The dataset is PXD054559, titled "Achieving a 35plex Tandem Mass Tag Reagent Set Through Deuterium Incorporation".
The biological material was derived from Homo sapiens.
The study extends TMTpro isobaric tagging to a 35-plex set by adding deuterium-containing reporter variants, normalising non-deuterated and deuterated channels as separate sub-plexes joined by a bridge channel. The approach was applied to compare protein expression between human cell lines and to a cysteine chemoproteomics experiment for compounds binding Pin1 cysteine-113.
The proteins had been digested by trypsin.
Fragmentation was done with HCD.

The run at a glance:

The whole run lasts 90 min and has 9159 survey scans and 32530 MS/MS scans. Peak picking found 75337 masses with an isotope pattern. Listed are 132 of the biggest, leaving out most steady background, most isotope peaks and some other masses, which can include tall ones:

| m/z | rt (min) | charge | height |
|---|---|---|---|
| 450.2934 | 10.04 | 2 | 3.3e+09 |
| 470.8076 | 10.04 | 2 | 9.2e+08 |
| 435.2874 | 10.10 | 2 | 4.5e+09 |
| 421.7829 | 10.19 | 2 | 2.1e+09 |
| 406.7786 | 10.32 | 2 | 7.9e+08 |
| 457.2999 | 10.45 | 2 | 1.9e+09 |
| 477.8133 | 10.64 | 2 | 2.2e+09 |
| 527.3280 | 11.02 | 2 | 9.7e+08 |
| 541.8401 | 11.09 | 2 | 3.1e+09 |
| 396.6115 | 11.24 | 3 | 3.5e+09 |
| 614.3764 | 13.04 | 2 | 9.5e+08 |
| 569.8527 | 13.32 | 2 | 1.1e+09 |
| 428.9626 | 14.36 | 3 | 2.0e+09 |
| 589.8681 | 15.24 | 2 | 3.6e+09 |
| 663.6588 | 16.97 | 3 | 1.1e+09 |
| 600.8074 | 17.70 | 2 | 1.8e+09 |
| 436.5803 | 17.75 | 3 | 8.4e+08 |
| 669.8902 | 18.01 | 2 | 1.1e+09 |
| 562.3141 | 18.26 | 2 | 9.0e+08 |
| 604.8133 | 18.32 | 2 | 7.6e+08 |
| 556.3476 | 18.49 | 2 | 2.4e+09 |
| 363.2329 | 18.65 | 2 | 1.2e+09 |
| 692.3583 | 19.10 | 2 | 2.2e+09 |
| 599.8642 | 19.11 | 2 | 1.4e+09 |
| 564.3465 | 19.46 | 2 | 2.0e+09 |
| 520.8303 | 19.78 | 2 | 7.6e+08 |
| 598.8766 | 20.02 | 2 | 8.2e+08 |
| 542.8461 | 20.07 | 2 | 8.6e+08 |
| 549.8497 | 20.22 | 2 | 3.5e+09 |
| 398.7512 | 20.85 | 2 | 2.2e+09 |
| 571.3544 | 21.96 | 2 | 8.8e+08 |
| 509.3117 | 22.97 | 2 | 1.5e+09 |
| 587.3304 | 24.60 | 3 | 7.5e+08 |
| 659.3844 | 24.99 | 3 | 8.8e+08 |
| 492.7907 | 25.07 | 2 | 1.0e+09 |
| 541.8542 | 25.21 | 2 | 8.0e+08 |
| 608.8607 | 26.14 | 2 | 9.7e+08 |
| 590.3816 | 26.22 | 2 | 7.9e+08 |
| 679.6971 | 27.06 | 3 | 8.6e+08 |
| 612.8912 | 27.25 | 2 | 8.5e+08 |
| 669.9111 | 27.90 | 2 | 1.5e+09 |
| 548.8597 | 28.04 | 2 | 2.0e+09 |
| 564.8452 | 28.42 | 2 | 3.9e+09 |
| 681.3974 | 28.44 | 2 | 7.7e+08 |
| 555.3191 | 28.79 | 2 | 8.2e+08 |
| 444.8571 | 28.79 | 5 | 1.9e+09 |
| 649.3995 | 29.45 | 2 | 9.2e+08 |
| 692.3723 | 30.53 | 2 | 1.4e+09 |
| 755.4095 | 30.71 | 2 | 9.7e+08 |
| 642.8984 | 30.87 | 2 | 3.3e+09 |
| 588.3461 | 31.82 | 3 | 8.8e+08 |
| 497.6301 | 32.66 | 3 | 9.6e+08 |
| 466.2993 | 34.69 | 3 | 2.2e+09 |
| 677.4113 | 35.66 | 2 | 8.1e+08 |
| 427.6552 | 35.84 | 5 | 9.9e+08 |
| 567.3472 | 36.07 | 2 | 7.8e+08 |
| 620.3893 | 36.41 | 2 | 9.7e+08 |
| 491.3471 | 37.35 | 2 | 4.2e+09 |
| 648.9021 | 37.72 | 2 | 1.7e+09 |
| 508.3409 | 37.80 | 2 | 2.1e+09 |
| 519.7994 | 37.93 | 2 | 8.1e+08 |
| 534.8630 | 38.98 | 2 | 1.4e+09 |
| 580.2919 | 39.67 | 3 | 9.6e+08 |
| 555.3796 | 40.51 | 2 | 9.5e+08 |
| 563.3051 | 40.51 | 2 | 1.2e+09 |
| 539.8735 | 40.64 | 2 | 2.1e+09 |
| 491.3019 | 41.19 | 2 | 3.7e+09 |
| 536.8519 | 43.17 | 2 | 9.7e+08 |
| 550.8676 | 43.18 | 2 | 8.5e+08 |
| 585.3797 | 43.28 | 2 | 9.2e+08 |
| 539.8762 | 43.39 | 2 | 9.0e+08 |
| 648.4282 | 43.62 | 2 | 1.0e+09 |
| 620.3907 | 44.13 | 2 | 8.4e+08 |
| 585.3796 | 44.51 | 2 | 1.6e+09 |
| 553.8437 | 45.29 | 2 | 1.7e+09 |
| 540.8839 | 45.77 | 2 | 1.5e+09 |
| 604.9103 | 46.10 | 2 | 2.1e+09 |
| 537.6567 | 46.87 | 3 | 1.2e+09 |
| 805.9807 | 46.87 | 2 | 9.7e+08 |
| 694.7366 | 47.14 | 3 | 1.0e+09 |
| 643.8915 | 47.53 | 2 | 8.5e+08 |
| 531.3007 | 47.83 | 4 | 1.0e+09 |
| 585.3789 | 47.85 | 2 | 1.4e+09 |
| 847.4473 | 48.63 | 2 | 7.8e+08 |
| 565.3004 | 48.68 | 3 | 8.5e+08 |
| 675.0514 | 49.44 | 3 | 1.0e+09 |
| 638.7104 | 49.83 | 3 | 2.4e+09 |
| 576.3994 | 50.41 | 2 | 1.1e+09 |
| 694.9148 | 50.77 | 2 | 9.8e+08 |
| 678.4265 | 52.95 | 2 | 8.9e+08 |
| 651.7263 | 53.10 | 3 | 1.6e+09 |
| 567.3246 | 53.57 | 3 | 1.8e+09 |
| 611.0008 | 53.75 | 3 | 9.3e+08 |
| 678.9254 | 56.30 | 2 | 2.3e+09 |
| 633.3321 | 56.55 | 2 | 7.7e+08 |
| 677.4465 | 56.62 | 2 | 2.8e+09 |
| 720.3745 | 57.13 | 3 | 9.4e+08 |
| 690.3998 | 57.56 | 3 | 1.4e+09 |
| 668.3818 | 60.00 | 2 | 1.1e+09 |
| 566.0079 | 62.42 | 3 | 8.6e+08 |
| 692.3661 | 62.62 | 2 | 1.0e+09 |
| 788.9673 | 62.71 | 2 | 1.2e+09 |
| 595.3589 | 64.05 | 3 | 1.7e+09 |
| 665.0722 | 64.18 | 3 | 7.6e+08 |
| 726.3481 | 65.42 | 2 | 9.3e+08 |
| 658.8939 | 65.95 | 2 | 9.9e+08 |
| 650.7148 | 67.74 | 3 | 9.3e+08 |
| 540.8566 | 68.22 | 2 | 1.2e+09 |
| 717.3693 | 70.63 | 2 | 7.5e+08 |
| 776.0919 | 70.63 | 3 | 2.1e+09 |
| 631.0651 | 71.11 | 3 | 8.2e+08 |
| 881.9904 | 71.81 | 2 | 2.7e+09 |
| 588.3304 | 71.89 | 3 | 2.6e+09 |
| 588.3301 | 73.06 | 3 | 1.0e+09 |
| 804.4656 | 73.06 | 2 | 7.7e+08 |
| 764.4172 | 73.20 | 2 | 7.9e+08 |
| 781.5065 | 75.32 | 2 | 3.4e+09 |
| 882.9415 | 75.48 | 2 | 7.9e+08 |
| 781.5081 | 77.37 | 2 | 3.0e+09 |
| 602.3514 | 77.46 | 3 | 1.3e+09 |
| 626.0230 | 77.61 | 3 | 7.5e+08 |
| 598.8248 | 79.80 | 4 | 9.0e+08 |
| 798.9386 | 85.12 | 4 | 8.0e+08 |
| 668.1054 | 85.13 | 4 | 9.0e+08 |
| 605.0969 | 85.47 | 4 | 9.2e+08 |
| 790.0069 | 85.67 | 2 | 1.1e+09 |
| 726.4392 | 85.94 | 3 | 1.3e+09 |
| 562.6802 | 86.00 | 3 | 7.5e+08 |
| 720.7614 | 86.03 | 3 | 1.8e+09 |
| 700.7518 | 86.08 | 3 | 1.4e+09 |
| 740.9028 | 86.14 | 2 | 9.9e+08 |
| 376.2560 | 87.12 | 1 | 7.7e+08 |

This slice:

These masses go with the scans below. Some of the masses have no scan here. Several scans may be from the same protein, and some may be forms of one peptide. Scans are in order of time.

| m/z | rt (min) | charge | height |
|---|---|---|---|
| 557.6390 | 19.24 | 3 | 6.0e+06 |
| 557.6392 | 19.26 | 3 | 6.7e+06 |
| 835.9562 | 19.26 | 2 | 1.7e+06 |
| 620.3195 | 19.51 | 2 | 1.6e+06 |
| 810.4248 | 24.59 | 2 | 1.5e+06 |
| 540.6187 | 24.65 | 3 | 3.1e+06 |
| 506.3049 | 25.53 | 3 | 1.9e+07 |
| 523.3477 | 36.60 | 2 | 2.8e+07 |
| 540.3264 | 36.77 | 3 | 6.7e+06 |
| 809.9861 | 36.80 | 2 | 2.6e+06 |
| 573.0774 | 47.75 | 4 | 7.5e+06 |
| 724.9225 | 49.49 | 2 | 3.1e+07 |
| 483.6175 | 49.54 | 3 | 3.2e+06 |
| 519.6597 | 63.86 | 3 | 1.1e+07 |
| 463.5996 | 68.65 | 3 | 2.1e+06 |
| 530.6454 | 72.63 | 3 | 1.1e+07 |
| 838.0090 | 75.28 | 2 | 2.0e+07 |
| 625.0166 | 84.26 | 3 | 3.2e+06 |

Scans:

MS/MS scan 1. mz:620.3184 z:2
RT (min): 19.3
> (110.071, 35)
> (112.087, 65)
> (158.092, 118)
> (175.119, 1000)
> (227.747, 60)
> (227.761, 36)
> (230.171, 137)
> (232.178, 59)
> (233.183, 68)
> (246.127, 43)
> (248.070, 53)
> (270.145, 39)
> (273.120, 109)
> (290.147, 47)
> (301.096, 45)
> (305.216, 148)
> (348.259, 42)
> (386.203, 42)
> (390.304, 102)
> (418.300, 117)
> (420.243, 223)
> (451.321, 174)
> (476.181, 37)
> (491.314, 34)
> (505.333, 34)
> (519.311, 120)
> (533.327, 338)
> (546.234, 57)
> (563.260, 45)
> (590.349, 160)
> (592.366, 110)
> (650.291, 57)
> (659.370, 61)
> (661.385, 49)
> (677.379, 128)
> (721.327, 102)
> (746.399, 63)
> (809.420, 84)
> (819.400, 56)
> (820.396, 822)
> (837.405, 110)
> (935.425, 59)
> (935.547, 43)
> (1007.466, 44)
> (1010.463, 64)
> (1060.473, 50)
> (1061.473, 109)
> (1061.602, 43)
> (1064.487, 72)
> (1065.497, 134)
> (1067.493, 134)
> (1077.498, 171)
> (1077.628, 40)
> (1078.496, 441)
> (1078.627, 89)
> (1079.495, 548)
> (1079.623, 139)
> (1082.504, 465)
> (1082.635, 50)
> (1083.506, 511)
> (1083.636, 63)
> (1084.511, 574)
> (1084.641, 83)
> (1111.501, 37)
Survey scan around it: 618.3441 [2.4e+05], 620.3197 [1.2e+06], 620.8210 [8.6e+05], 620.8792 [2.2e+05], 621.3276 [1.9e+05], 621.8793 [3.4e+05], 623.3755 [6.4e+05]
ID: [TMTpro]-DVASC[Carbamidomethyl]IDR [0.99]
From: Sorting nexin-7 (SNX7, Q9UNH6)
Explained peaks: 175.119: y1+; 290.147: y2+; 563.260: y4+; 650.291: y5+; 721.327: y6+; 820.396: y7+; 420.243: b1+; 519.311: b2+; 590.349: b3+; 677.379: b4+; 837.405: b5+; 158.092: y1-NH3+; 273.120: y2-NH3+; 386.203: y3-NH3+; 546.234: y4-NH3+; 659.370: b4-H2O+; 819.400: b5-H2O+; 491.314: a2+; 476.181: int SC[Carbamidomethyl]ID; 112.087: imm(R-NH3); 305.216: whole tag

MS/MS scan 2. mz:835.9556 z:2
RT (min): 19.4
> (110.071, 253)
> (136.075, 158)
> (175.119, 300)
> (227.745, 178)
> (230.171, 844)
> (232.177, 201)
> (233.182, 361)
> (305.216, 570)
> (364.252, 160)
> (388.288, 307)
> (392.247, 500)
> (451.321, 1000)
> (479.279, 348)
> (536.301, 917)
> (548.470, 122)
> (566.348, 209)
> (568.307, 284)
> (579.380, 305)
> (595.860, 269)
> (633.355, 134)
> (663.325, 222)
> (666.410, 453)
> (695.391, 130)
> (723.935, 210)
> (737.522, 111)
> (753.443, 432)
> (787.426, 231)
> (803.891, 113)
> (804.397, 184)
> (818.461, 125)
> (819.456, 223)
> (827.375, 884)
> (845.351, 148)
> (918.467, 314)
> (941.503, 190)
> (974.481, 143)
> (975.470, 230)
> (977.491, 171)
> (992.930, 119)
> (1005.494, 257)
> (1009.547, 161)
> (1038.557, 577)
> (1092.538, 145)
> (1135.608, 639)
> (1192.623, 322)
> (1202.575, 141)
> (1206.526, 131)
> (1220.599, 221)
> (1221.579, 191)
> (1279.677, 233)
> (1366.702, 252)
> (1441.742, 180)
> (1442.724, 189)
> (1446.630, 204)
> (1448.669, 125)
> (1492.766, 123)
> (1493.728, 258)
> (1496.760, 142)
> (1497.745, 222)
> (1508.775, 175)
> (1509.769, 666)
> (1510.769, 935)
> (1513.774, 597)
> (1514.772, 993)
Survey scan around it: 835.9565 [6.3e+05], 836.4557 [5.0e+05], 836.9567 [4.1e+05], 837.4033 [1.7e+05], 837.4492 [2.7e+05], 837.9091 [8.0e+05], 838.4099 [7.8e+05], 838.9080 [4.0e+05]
ID: [TMTpro]-SSGPPGMSSQK[TMTpro] [0.99]
From: Transcription factor 20 (TCF20, Q9UGU0)
Explained peaks: 451.321: y1+; 579.380: y2+; 666.410: y3+; 753.443: y4+; 941.503: y6+; 1038.557: y7+; 1135.608: y8+; 568.307: y8++; 1192.623: y9+; 1279.677: y10+; 392.247: b1+; 479.279: b2+; 536.301: b3+; 633.355: b4+; 787.426: b6+; 918.467: b7+; 1005.494: b8+; 1092.538: b9+; 1220.599: b10+; 1202.575: b10-H2O+; 364.252: a1+; 305.216: whole tag

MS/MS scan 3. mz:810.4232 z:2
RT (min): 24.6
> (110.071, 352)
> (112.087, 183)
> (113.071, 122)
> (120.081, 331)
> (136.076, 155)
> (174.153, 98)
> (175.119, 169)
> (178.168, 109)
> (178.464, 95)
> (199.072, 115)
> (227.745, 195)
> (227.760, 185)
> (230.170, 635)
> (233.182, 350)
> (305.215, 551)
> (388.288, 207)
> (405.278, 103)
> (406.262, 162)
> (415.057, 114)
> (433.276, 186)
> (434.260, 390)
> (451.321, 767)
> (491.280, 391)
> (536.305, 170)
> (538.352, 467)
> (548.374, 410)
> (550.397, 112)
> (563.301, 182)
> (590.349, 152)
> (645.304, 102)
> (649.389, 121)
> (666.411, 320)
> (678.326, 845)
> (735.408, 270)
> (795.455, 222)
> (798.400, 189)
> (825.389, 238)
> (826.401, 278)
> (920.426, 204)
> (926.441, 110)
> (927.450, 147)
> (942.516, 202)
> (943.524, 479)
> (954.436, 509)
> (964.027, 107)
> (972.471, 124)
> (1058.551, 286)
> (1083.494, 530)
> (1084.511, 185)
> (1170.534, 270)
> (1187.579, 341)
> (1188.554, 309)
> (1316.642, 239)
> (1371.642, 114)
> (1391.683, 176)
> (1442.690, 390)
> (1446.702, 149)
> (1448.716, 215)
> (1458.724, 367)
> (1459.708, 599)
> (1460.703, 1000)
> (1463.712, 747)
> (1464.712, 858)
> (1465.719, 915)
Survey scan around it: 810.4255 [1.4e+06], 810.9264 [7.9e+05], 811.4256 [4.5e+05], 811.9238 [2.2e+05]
ID: [TMTpro]-EEDFEQSK[TMTpro] [0.99]
From: Transcription factor 20 (TCF20, Q9UGU0)
Explained peaks: 451.321: y1+; 538.352: y2+; 666.411: y3+; 795.455: y4+; 942.516: y5+; 434.260: b1+; 563.301: b2+; 678.326: b3+; 825.389: b4+; 954.436: b5+; 649.389: y3-NH3+; 406.262: a1+; 926.441: a5+; 120.081: imm(F); 305.215: whole tag

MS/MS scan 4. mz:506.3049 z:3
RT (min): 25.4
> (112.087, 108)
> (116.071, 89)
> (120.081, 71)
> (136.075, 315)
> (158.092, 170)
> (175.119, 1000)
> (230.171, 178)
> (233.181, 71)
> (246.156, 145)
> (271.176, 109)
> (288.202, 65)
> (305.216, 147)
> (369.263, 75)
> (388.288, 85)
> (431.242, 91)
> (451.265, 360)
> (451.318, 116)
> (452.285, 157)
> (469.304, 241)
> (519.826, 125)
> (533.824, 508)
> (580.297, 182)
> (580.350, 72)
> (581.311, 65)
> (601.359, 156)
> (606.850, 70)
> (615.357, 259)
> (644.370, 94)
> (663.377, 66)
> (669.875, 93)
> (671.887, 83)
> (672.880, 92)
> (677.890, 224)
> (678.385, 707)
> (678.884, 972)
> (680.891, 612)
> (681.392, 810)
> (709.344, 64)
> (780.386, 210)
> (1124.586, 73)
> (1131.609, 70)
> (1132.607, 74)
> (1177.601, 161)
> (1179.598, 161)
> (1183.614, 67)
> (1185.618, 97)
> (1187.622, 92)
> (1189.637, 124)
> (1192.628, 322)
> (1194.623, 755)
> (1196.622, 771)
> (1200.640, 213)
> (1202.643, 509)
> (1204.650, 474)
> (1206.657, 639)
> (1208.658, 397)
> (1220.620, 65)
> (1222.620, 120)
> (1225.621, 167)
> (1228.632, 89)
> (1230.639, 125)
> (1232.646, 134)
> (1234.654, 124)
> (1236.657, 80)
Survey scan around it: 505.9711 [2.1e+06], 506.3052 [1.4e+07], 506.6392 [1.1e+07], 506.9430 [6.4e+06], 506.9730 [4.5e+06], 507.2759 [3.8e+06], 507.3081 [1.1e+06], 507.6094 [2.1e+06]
ID: [TMTpro]-K[TMTpro]AEEYLR [0.99]
From: Origin recognition complex subunit 6 (ORC6, Q9Y5N6)
Explained peaks: 175.119: y1+; 288.202: y2+; 451.265: y3+; 709.344: y5+; 780.386: y6+; 369.263: b1++; 469.304: b3++; 533.824: b4++; 615.357: b5++; 671.887: b6++; 158.092: y1-NH3+; 271.176: y2-NH3+; 606.850: b5-NH3++; 663.377: b6-NH3++; 112.087: imm(R-NH3); 136.075: imm(Y); 305.216: whole tag

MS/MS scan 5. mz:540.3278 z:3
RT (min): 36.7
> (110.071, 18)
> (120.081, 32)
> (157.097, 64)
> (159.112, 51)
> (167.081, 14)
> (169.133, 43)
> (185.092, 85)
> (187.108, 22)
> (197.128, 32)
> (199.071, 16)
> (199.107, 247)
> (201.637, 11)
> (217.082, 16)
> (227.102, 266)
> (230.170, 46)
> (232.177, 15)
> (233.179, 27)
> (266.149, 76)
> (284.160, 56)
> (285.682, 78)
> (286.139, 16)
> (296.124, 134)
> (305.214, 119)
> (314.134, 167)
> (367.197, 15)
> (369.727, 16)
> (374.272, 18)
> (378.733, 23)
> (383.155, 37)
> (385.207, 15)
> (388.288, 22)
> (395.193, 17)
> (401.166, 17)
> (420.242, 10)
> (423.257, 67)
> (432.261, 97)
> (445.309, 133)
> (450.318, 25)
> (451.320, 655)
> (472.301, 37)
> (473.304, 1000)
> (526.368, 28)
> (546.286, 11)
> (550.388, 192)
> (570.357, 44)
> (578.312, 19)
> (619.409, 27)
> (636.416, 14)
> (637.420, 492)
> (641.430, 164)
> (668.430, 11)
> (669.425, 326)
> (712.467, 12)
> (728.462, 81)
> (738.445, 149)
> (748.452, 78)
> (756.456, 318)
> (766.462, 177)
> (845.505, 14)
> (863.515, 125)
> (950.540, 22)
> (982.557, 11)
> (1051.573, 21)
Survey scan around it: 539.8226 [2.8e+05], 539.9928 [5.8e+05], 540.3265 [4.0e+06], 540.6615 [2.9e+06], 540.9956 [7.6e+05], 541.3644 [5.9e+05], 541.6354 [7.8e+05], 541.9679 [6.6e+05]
ID: [TMTpro]-PAPVSPESVK[TMTpro] [0.99]
From: Chromosome alignment-maintaining phosphoprotein 1 (CHAMP1, Q96JM3)
Explained peaks: 451.320: y1+; 550.388: y2+; 637.420: y3+; 766.462: y4+; 863.515: y5+; 432.261: y5++; 950.540: y6+; 473.304: b2+; 570.357: b3+; 669.425: b4+; 756.456: b5+; 982.557: b7+; 619.409: y3-H2O+; 748.452: y4-H2O+; 845.505: y5-H2O+; 423.257: y5-H2O++; 738.445: b5-H2O+; 1051.573: b8-H2O+; 374.272: a1+; 445.309: a2+; 641.430: a4+; 728.462: a5+; 157.097: int SP-CO; 159.112: int VS-CO; 167.081: int SP-H2O; 169.133: int PV-CO; 185.092: int SP; 187.108: int VS; 197.128: int PV; 199.071: int ES-H2O; 199.107: int PE-CO; 217.082: int ES; 227.102: int PE; 266.149: int PVS-H2O; 284.160: int PVS; 296.124: int SPE-H2O; 314.134: int SPE; 401.166: int SPES; 305.214: whole tag

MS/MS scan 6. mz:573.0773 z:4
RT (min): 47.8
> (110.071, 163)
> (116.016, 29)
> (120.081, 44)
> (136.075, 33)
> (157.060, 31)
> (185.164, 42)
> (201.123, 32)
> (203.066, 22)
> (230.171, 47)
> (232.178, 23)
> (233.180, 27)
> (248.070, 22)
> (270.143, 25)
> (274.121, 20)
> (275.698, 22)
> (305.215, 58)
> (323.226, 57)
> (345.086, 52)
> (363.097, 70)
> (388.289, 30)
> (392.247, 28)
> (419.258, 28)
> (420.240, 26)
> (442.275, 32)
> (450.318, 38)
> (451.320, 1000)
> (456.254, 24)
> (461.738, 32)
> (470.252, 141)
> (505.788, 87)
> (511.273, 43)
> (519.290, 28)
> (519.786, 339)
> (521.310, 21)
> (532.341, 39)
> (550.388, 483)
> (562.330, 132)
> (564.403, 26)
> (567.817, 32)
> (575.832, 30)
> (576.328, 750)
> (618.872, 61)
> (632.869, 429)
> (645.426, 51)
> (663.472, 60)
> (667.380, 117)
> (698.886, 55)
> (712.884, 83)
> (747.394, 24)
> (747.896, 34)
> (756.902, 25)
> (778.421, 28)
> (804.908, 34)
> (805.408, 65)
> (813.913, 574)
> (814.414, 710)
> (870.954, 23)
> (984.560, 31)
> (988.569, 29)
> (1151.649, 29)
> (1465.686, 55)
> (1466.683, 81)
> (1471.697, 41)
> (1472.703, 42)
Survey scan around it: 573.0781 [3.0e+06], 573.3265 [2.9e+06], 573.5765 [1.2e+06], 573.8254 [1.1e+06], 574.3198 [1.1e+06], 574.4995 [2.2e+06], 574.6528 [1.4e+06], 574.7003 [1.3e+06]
ID: [TMTpro]-DRPHEVLLC[Carbamidomethyl]SDLVK[TMTpro] [0.99]
From: MICOS complex subunit MIC25 (CHCHD6, Q9BRQ6)
Explained peaks: 451.320: y1+; 550.388: y2+; 275.698: y2++; 663.472: y3+; 420.240: b1+; 470.252: b5++; 519.786: b6++; 1151.649: b7+; 576.328: b7++; 632.869: b8++; 712.884: b9++; 813.913: b11++; 461.738: b5-NH3++; 511.273: b6-NH3++; 567.817: b7-NH3++; 747.394: b10-H2O++; 804.908: b11-H2O++; 805.408: b11-NH3++; 392.247: a1+; 203.066: int SD; 248.070: int C[Carbamidomethyl]S; 274.121: int LC[Carbamidomethyl]; 345.086: int C[Carbamidomethyl]SD-H2O; 363.097: int C[Carbamidomethyl]SD; 110.071: imm(H); 305.215: whole tag; 747.896: b10-H2O++ M+1; 814.414: b11++ M+1

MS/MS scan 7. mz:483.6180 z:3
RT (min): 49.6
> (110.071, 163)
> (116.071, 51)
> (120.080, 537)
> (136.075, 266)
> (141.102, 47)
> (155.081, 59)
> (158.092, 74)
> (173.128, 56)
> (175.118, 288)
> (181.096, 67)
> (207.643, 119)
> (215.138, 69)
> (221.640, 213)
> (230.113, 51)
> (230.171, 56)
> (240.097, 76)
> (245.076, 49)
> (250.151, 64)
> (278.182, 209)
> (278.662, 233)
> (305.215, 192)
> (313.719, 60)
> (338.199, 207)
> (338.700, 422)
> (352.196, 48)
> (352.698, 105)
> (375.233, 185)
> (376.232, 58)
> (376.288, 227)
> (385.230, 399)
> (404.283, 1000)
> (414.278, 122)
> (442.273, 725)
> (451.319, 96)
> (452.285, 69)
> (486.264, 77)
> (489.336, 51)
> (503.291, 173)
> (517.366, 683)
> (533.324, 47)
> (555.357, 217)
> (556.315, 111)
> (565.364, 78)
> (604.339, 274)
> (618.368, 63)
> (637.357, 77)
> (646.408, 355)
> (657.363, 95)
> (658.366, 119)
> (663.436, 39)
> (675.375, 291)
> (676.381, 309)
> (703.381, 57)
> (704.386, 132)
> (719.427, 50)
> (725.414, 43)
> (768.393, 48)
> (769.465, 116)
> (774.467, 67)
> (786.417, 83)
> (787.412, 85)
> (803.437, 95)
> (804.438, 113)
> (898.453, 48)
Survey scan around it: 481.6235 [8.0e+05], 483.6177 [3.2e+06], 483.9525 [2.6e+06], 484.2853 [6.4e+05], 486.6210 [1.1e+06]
ID: [TMTpro]-VLEQATQSLR [0.99]
From: Dymeclin (DYM, Q7RTS9)
Explained peaks: 175.118: y1+; 375.233: y3+; 503.291: y4+; 604.339: y5+; 675.375: y6+; 803.437: y7+; 404.283: b1+; 517.366: b2+; 646.408: b3+; 774.467: b4+; 158.092: y1-NH3+; 486.264: y4-NH3+; 657.363: y6-H2O+; 786.417: y7-NH3+; 376.288: a1+; 305.215: whole tag

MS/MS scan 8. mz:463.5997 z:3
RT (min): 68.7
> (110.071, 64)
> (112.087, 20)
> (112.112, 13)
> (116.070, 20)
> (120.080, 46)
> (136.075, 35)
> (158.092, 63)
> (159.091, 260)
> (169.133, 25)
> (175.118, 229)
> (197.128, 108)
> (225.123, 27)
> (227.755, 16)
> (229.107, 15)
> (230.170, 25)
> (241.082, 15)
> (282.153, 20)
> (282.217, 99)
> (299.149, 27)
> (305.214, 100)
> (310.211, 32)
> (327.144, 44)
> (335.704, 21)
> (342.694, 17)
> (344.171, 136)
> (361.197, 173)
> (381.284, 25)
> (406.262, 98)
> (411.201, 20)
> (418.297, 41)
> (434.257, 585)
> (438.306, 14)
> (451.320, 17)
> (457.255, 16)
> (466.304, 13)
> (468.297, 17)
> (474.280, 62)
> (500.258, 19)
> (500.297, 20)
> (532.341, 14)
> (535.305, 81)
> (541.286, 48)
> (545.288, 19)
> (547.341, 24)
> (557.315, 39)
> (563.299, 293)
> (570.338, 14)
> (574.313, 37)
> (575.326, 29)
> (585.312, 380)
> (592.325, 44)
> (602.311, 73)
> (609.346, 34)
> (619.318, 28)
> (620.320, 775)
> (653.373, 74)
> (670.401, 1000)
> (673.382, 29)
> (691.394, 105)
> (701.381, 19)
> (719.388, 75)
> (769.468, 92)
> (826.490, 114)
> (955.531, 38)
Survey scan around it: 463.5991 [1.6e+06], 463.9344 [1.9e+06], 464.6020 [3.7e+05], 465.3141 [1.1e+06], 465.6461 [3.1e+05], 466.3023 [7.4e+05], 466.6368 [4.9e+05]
ID: [TMTpro]-EEGVLT[Dehydrated]LWR [0.75]
From: Mitochondrial 2-oxoglutarate/malate carrier protein (SLC25A11, Q02978), if the peptide is right
Explained peaks: 175.118: y1+; 361.197: y2+; 474.280: y3+; 557.315: y4+; 670.401: y5+; 335.704: y5++; 769.468: y6+; 826.490: y7+; 955.531: y8+; 434.257: b1+; 563.299: b2+; 620.320: b3+; 719.388: b4+; 158.092: y1-NH3+; 344.171: y2-NH3+; 457.255: y3-NH3+; 653.373: y5-NH3+; 545.288: b2-H2O+; 602.311: b3-H2O+; 701.381: b4-H2O+; 406.262: a1+; 535.305: a2+; 592.325: a3+; 691.394: a4+; 169.133: int LT[Dehydrated]-CO; 197.128: int LT[Dehydrated]; 310.211: int LT[Dehydrated]L; 112.087: imm(R-NH3); 159.091: imm(W); 305.214: whole tag

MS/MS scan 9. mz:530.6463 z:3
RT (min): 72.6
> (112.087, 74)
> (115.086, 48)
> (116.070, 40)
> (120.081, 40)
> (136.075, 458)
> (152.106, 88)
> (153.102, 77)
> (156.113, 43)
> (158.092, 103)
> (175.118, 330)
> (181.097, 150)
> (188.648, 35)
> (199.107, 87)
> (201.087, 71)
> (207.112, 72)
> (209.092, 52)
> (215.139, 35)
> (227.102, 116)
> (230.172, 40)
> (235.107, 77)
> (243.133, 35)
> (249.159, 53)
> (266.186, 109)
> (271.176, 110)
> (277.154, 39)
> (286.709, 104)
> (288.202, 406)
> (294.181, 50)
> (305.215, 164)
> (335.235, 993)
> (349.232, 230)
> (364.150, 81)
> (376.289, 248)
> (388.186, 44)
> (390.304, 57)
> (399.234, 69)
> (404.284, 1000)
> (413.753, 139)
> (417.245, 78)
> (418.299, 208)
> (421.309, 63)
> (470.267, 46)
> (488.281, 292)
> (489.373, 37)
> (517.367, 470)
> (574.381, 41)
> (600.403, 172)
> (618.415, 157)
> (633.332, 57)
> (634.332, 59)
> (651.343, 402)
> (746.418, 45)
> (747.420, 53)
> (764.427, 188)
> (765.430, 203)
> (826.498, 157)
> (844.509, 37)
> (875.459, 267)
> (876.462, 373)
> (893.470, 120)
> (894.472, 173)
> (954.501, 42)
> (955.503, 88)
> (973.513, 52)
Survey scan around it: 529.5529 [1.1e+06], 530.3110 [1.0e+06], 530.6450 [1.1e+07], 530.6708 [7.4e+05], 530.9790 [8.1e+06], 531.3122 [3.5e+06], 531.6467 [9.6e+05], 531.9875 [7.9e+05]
ID: [TMTpro]-VLT[Dehydrated]PELYAELR [0.60]; [TMTpro]-VLTPE[Dehydrated]LYAELR [0.20]
The peaks do not settle the modification site.
From: Creatine kinase B-type (CKB, P12277), if the peptide is right
Explained peaks for the first candidate: 175.118: y1+; 288.202: y2+; 417.245: y3+; 488.281: y4+; 651.343: y5+; 764.427: y6+; 893.470: y7+; 404.284: b1+; 517.367: b2+; 600.403: b3+; 826.498: b5+; 158.092: y1-NH3+; 271.176: y2-NH3+; 399.234: y3-H2O+; 470.267: y4-H2O+; 633.332: y5-H2O+; 746.418: y6-H2O+; 875.459: y7-H2O+; 376.289: a1+; 489.373: a2+; 153.102: int T[Dehydrated]P-CO; 181.097: int T[Dehydrated]P; 199.107: int PE-CO; 201.087: int AE; 207.112: int YA-CO; 209.092: int PE-H2O; 215.139: int EL-CO; 227.102: int PE; 235.107: int YA; 243.133: int EL; 249.159: int LY-CO; 277.154: int LY; 294.181: int LT[Dehydrated]P; 364.150: int YAE; 112.087: imm(R-NH3); 136.075: imm(Y); 305.215: whole tag

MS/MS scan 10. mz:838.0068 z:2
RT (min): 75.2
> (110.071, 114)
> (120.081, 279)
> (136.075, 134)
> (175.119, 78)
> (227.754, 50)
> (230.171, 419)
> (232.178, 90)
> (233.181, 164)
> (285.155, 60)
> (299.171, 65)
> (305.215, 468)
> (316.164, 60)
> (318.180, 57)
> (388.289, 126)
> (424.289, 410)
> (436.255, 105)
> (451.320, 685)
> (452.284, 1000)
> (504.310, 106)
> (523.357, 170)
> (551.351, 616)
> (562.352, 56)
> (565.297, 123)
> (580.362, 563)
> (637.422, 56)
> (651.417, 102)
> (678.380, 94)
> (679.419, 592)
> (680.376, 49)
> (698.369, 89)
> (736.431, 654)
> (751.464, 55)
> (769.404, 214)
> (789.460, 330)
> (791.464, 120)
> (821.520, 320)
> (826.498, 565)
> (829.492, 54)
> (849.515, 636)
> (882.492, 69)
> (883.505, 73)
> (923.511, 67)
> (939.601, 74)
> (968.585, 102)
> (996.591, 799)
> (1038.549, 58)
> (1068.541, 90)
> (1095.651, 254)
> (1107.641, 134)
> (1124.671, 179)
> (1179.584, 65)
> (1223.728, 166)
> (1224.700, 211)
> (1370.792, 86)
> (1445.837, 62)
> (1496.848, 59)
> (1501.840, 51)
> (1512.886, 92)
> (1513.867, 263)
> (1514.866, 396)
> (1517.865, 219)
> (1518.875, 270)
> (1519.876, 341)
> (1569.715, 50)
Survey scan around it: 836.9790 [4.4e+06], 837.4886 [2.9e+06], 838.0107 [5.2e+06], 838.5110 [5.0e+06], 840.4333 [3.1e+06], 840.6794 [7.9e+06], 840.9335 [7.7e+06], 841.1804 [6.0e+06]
ID: [TMTpro]-FVQGIFVEK[TMTpro] [0.99]
From: Ras-related protein Rap-1b (RAP1B, P61224) (or a close relative)
Explained peaks: 451.320: y1+; 580.362: y2+; 826.498: y4+; 1124.671: y7+; 1223.728: y8+; 452.284: b1+; 551.351: b2+; 679.419: b3+; 736.431: b4+; 849.515: b5+; 996.591: b6+; 1095.651: b7+; 1224.700: b8+; 562.352: y2-H2O+; 1107.641: y7-NH3+; 424.289: a1+; 523.357: a2+; 651.417: a3+; 821.520: a5+; 968.585: a6+; 829.492: precursor-NH3++; 285.155: int VQG; 299.171: int QGI; 318.180: int GIF; 120.081: imm(F); 305.215: whole tag

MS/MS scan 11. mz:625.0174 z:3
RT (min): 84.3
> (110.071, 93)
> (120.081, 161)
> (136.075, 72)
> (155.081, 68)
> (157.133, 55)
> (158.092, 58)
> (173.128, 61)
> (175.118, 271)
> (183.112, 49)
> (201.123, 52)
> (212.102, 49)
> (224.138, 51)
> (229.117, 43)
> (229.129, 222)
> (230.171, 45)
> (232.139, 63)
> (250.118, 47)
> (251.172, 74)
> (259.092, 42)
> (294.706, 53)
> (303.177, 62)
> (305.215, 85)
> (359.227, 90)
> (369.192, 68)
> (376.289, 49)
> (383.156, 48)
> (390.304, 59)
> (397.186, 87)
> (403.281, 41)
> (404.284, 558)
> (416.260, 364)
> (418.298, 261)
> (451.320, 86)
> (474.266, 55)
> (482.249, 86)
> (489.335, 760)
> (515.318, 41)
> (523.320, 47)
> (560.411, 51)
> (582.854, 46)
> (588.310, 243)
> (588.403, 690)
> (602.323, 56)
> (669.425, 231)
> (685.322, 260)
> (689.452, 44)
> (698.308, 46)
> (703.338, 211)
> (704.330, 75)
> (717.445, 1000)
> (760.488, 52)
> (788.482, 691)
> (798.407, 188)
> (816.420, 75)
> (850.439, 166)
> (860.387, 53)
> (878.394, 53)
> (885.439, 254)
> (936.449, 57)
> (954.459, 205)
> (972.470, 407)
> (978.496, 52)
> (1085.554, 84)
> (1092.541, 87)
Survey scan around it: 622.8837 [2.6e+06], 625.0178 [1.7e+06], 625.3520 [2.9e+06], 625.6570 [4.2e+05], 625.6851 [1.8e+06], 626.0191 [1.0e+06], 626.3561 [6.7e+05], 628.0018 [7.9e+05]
ID: unknown

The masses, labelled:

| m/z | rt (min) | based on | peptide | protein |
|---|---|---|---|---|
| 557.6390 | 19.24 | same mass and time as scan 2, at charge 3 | [TMTpro]-SSGPPGMSSQK[TMTpro] | TCF20 |
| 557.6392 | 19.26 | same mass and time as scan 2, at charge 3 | [TMTpro]-SSGPPGMSSQK[TMTpro] | TCF20 |
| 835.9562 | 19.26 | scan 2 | [TMTpro]-SSGPPGMSSQK[TMTpro] | TCF20 |
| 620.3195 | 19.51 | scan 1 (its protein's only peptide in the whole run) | [TMTpro]-DVASC[Carbamidomethyl]IDR | SNX7 (rests on one peptide) |
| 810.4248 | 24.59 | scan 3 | [TMTpro]-EEDFEQSK[TMTpro] | TCF20 |
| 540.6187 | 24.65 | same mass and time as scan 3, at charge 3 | [TMTpro]-EEDFEQSK[TMTpro] | TCF20 |
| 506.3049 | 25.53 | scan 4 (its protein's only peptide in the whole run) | [TMTpro]-K[TMTpro]AEEYLR | ORC6 (rests on one peptide) |
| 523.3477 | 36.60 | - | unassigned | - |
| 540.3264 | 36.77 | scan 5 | [TMTpro]-PAPVSPESVK[TMTpro] | CHAMP1 |
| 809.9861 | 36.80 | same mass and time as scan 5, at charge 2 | [TMTpro]-PAPVSPESVK[TMTpro] | CHAMP1 |
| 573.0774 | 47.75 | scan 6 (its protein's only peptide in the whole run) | [TMTpro]-DRPHEVLLC[Carbamidomethyl]SDLVK[TMTpro] | CHCHD6 (rests on one peptide) |
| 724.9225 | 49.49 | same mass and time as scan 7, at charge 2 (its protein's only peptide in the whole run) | [TMTpro]-VLEQATQSLR | DYM (rests on one peptide) |
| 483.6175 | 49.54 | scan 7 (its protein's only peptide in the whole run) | [TMTpro]-VLEQATQSLR | DYM (rests on one peptide) |
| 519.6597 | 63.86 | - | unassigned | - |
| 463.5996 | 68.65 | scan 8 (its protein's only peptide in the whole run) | [TMTpro]-EEGVLT[Dehydrated]LWR (uncertain) | SLC25A11, if the peptide is right (rests on one peptide) |
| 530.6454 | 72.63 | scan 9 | [TMTpro]-VLT[Dehydrated]PELYAELR (uncertain) | CKB, if the peptide is right |
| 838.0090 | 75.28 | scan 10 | [TMTpro]-FVQGIFVEK[TMTpro] | RAP1B (or a close relative) |
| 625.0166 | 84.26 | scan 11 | unassigned | - |

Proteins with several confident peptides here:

- Scans 2 and 3: 2 peptides of Transcription factor 20 (TCF20, Q9UGU0). These scans cover residues 930-937 and 1200-1210 of its 1960 residues.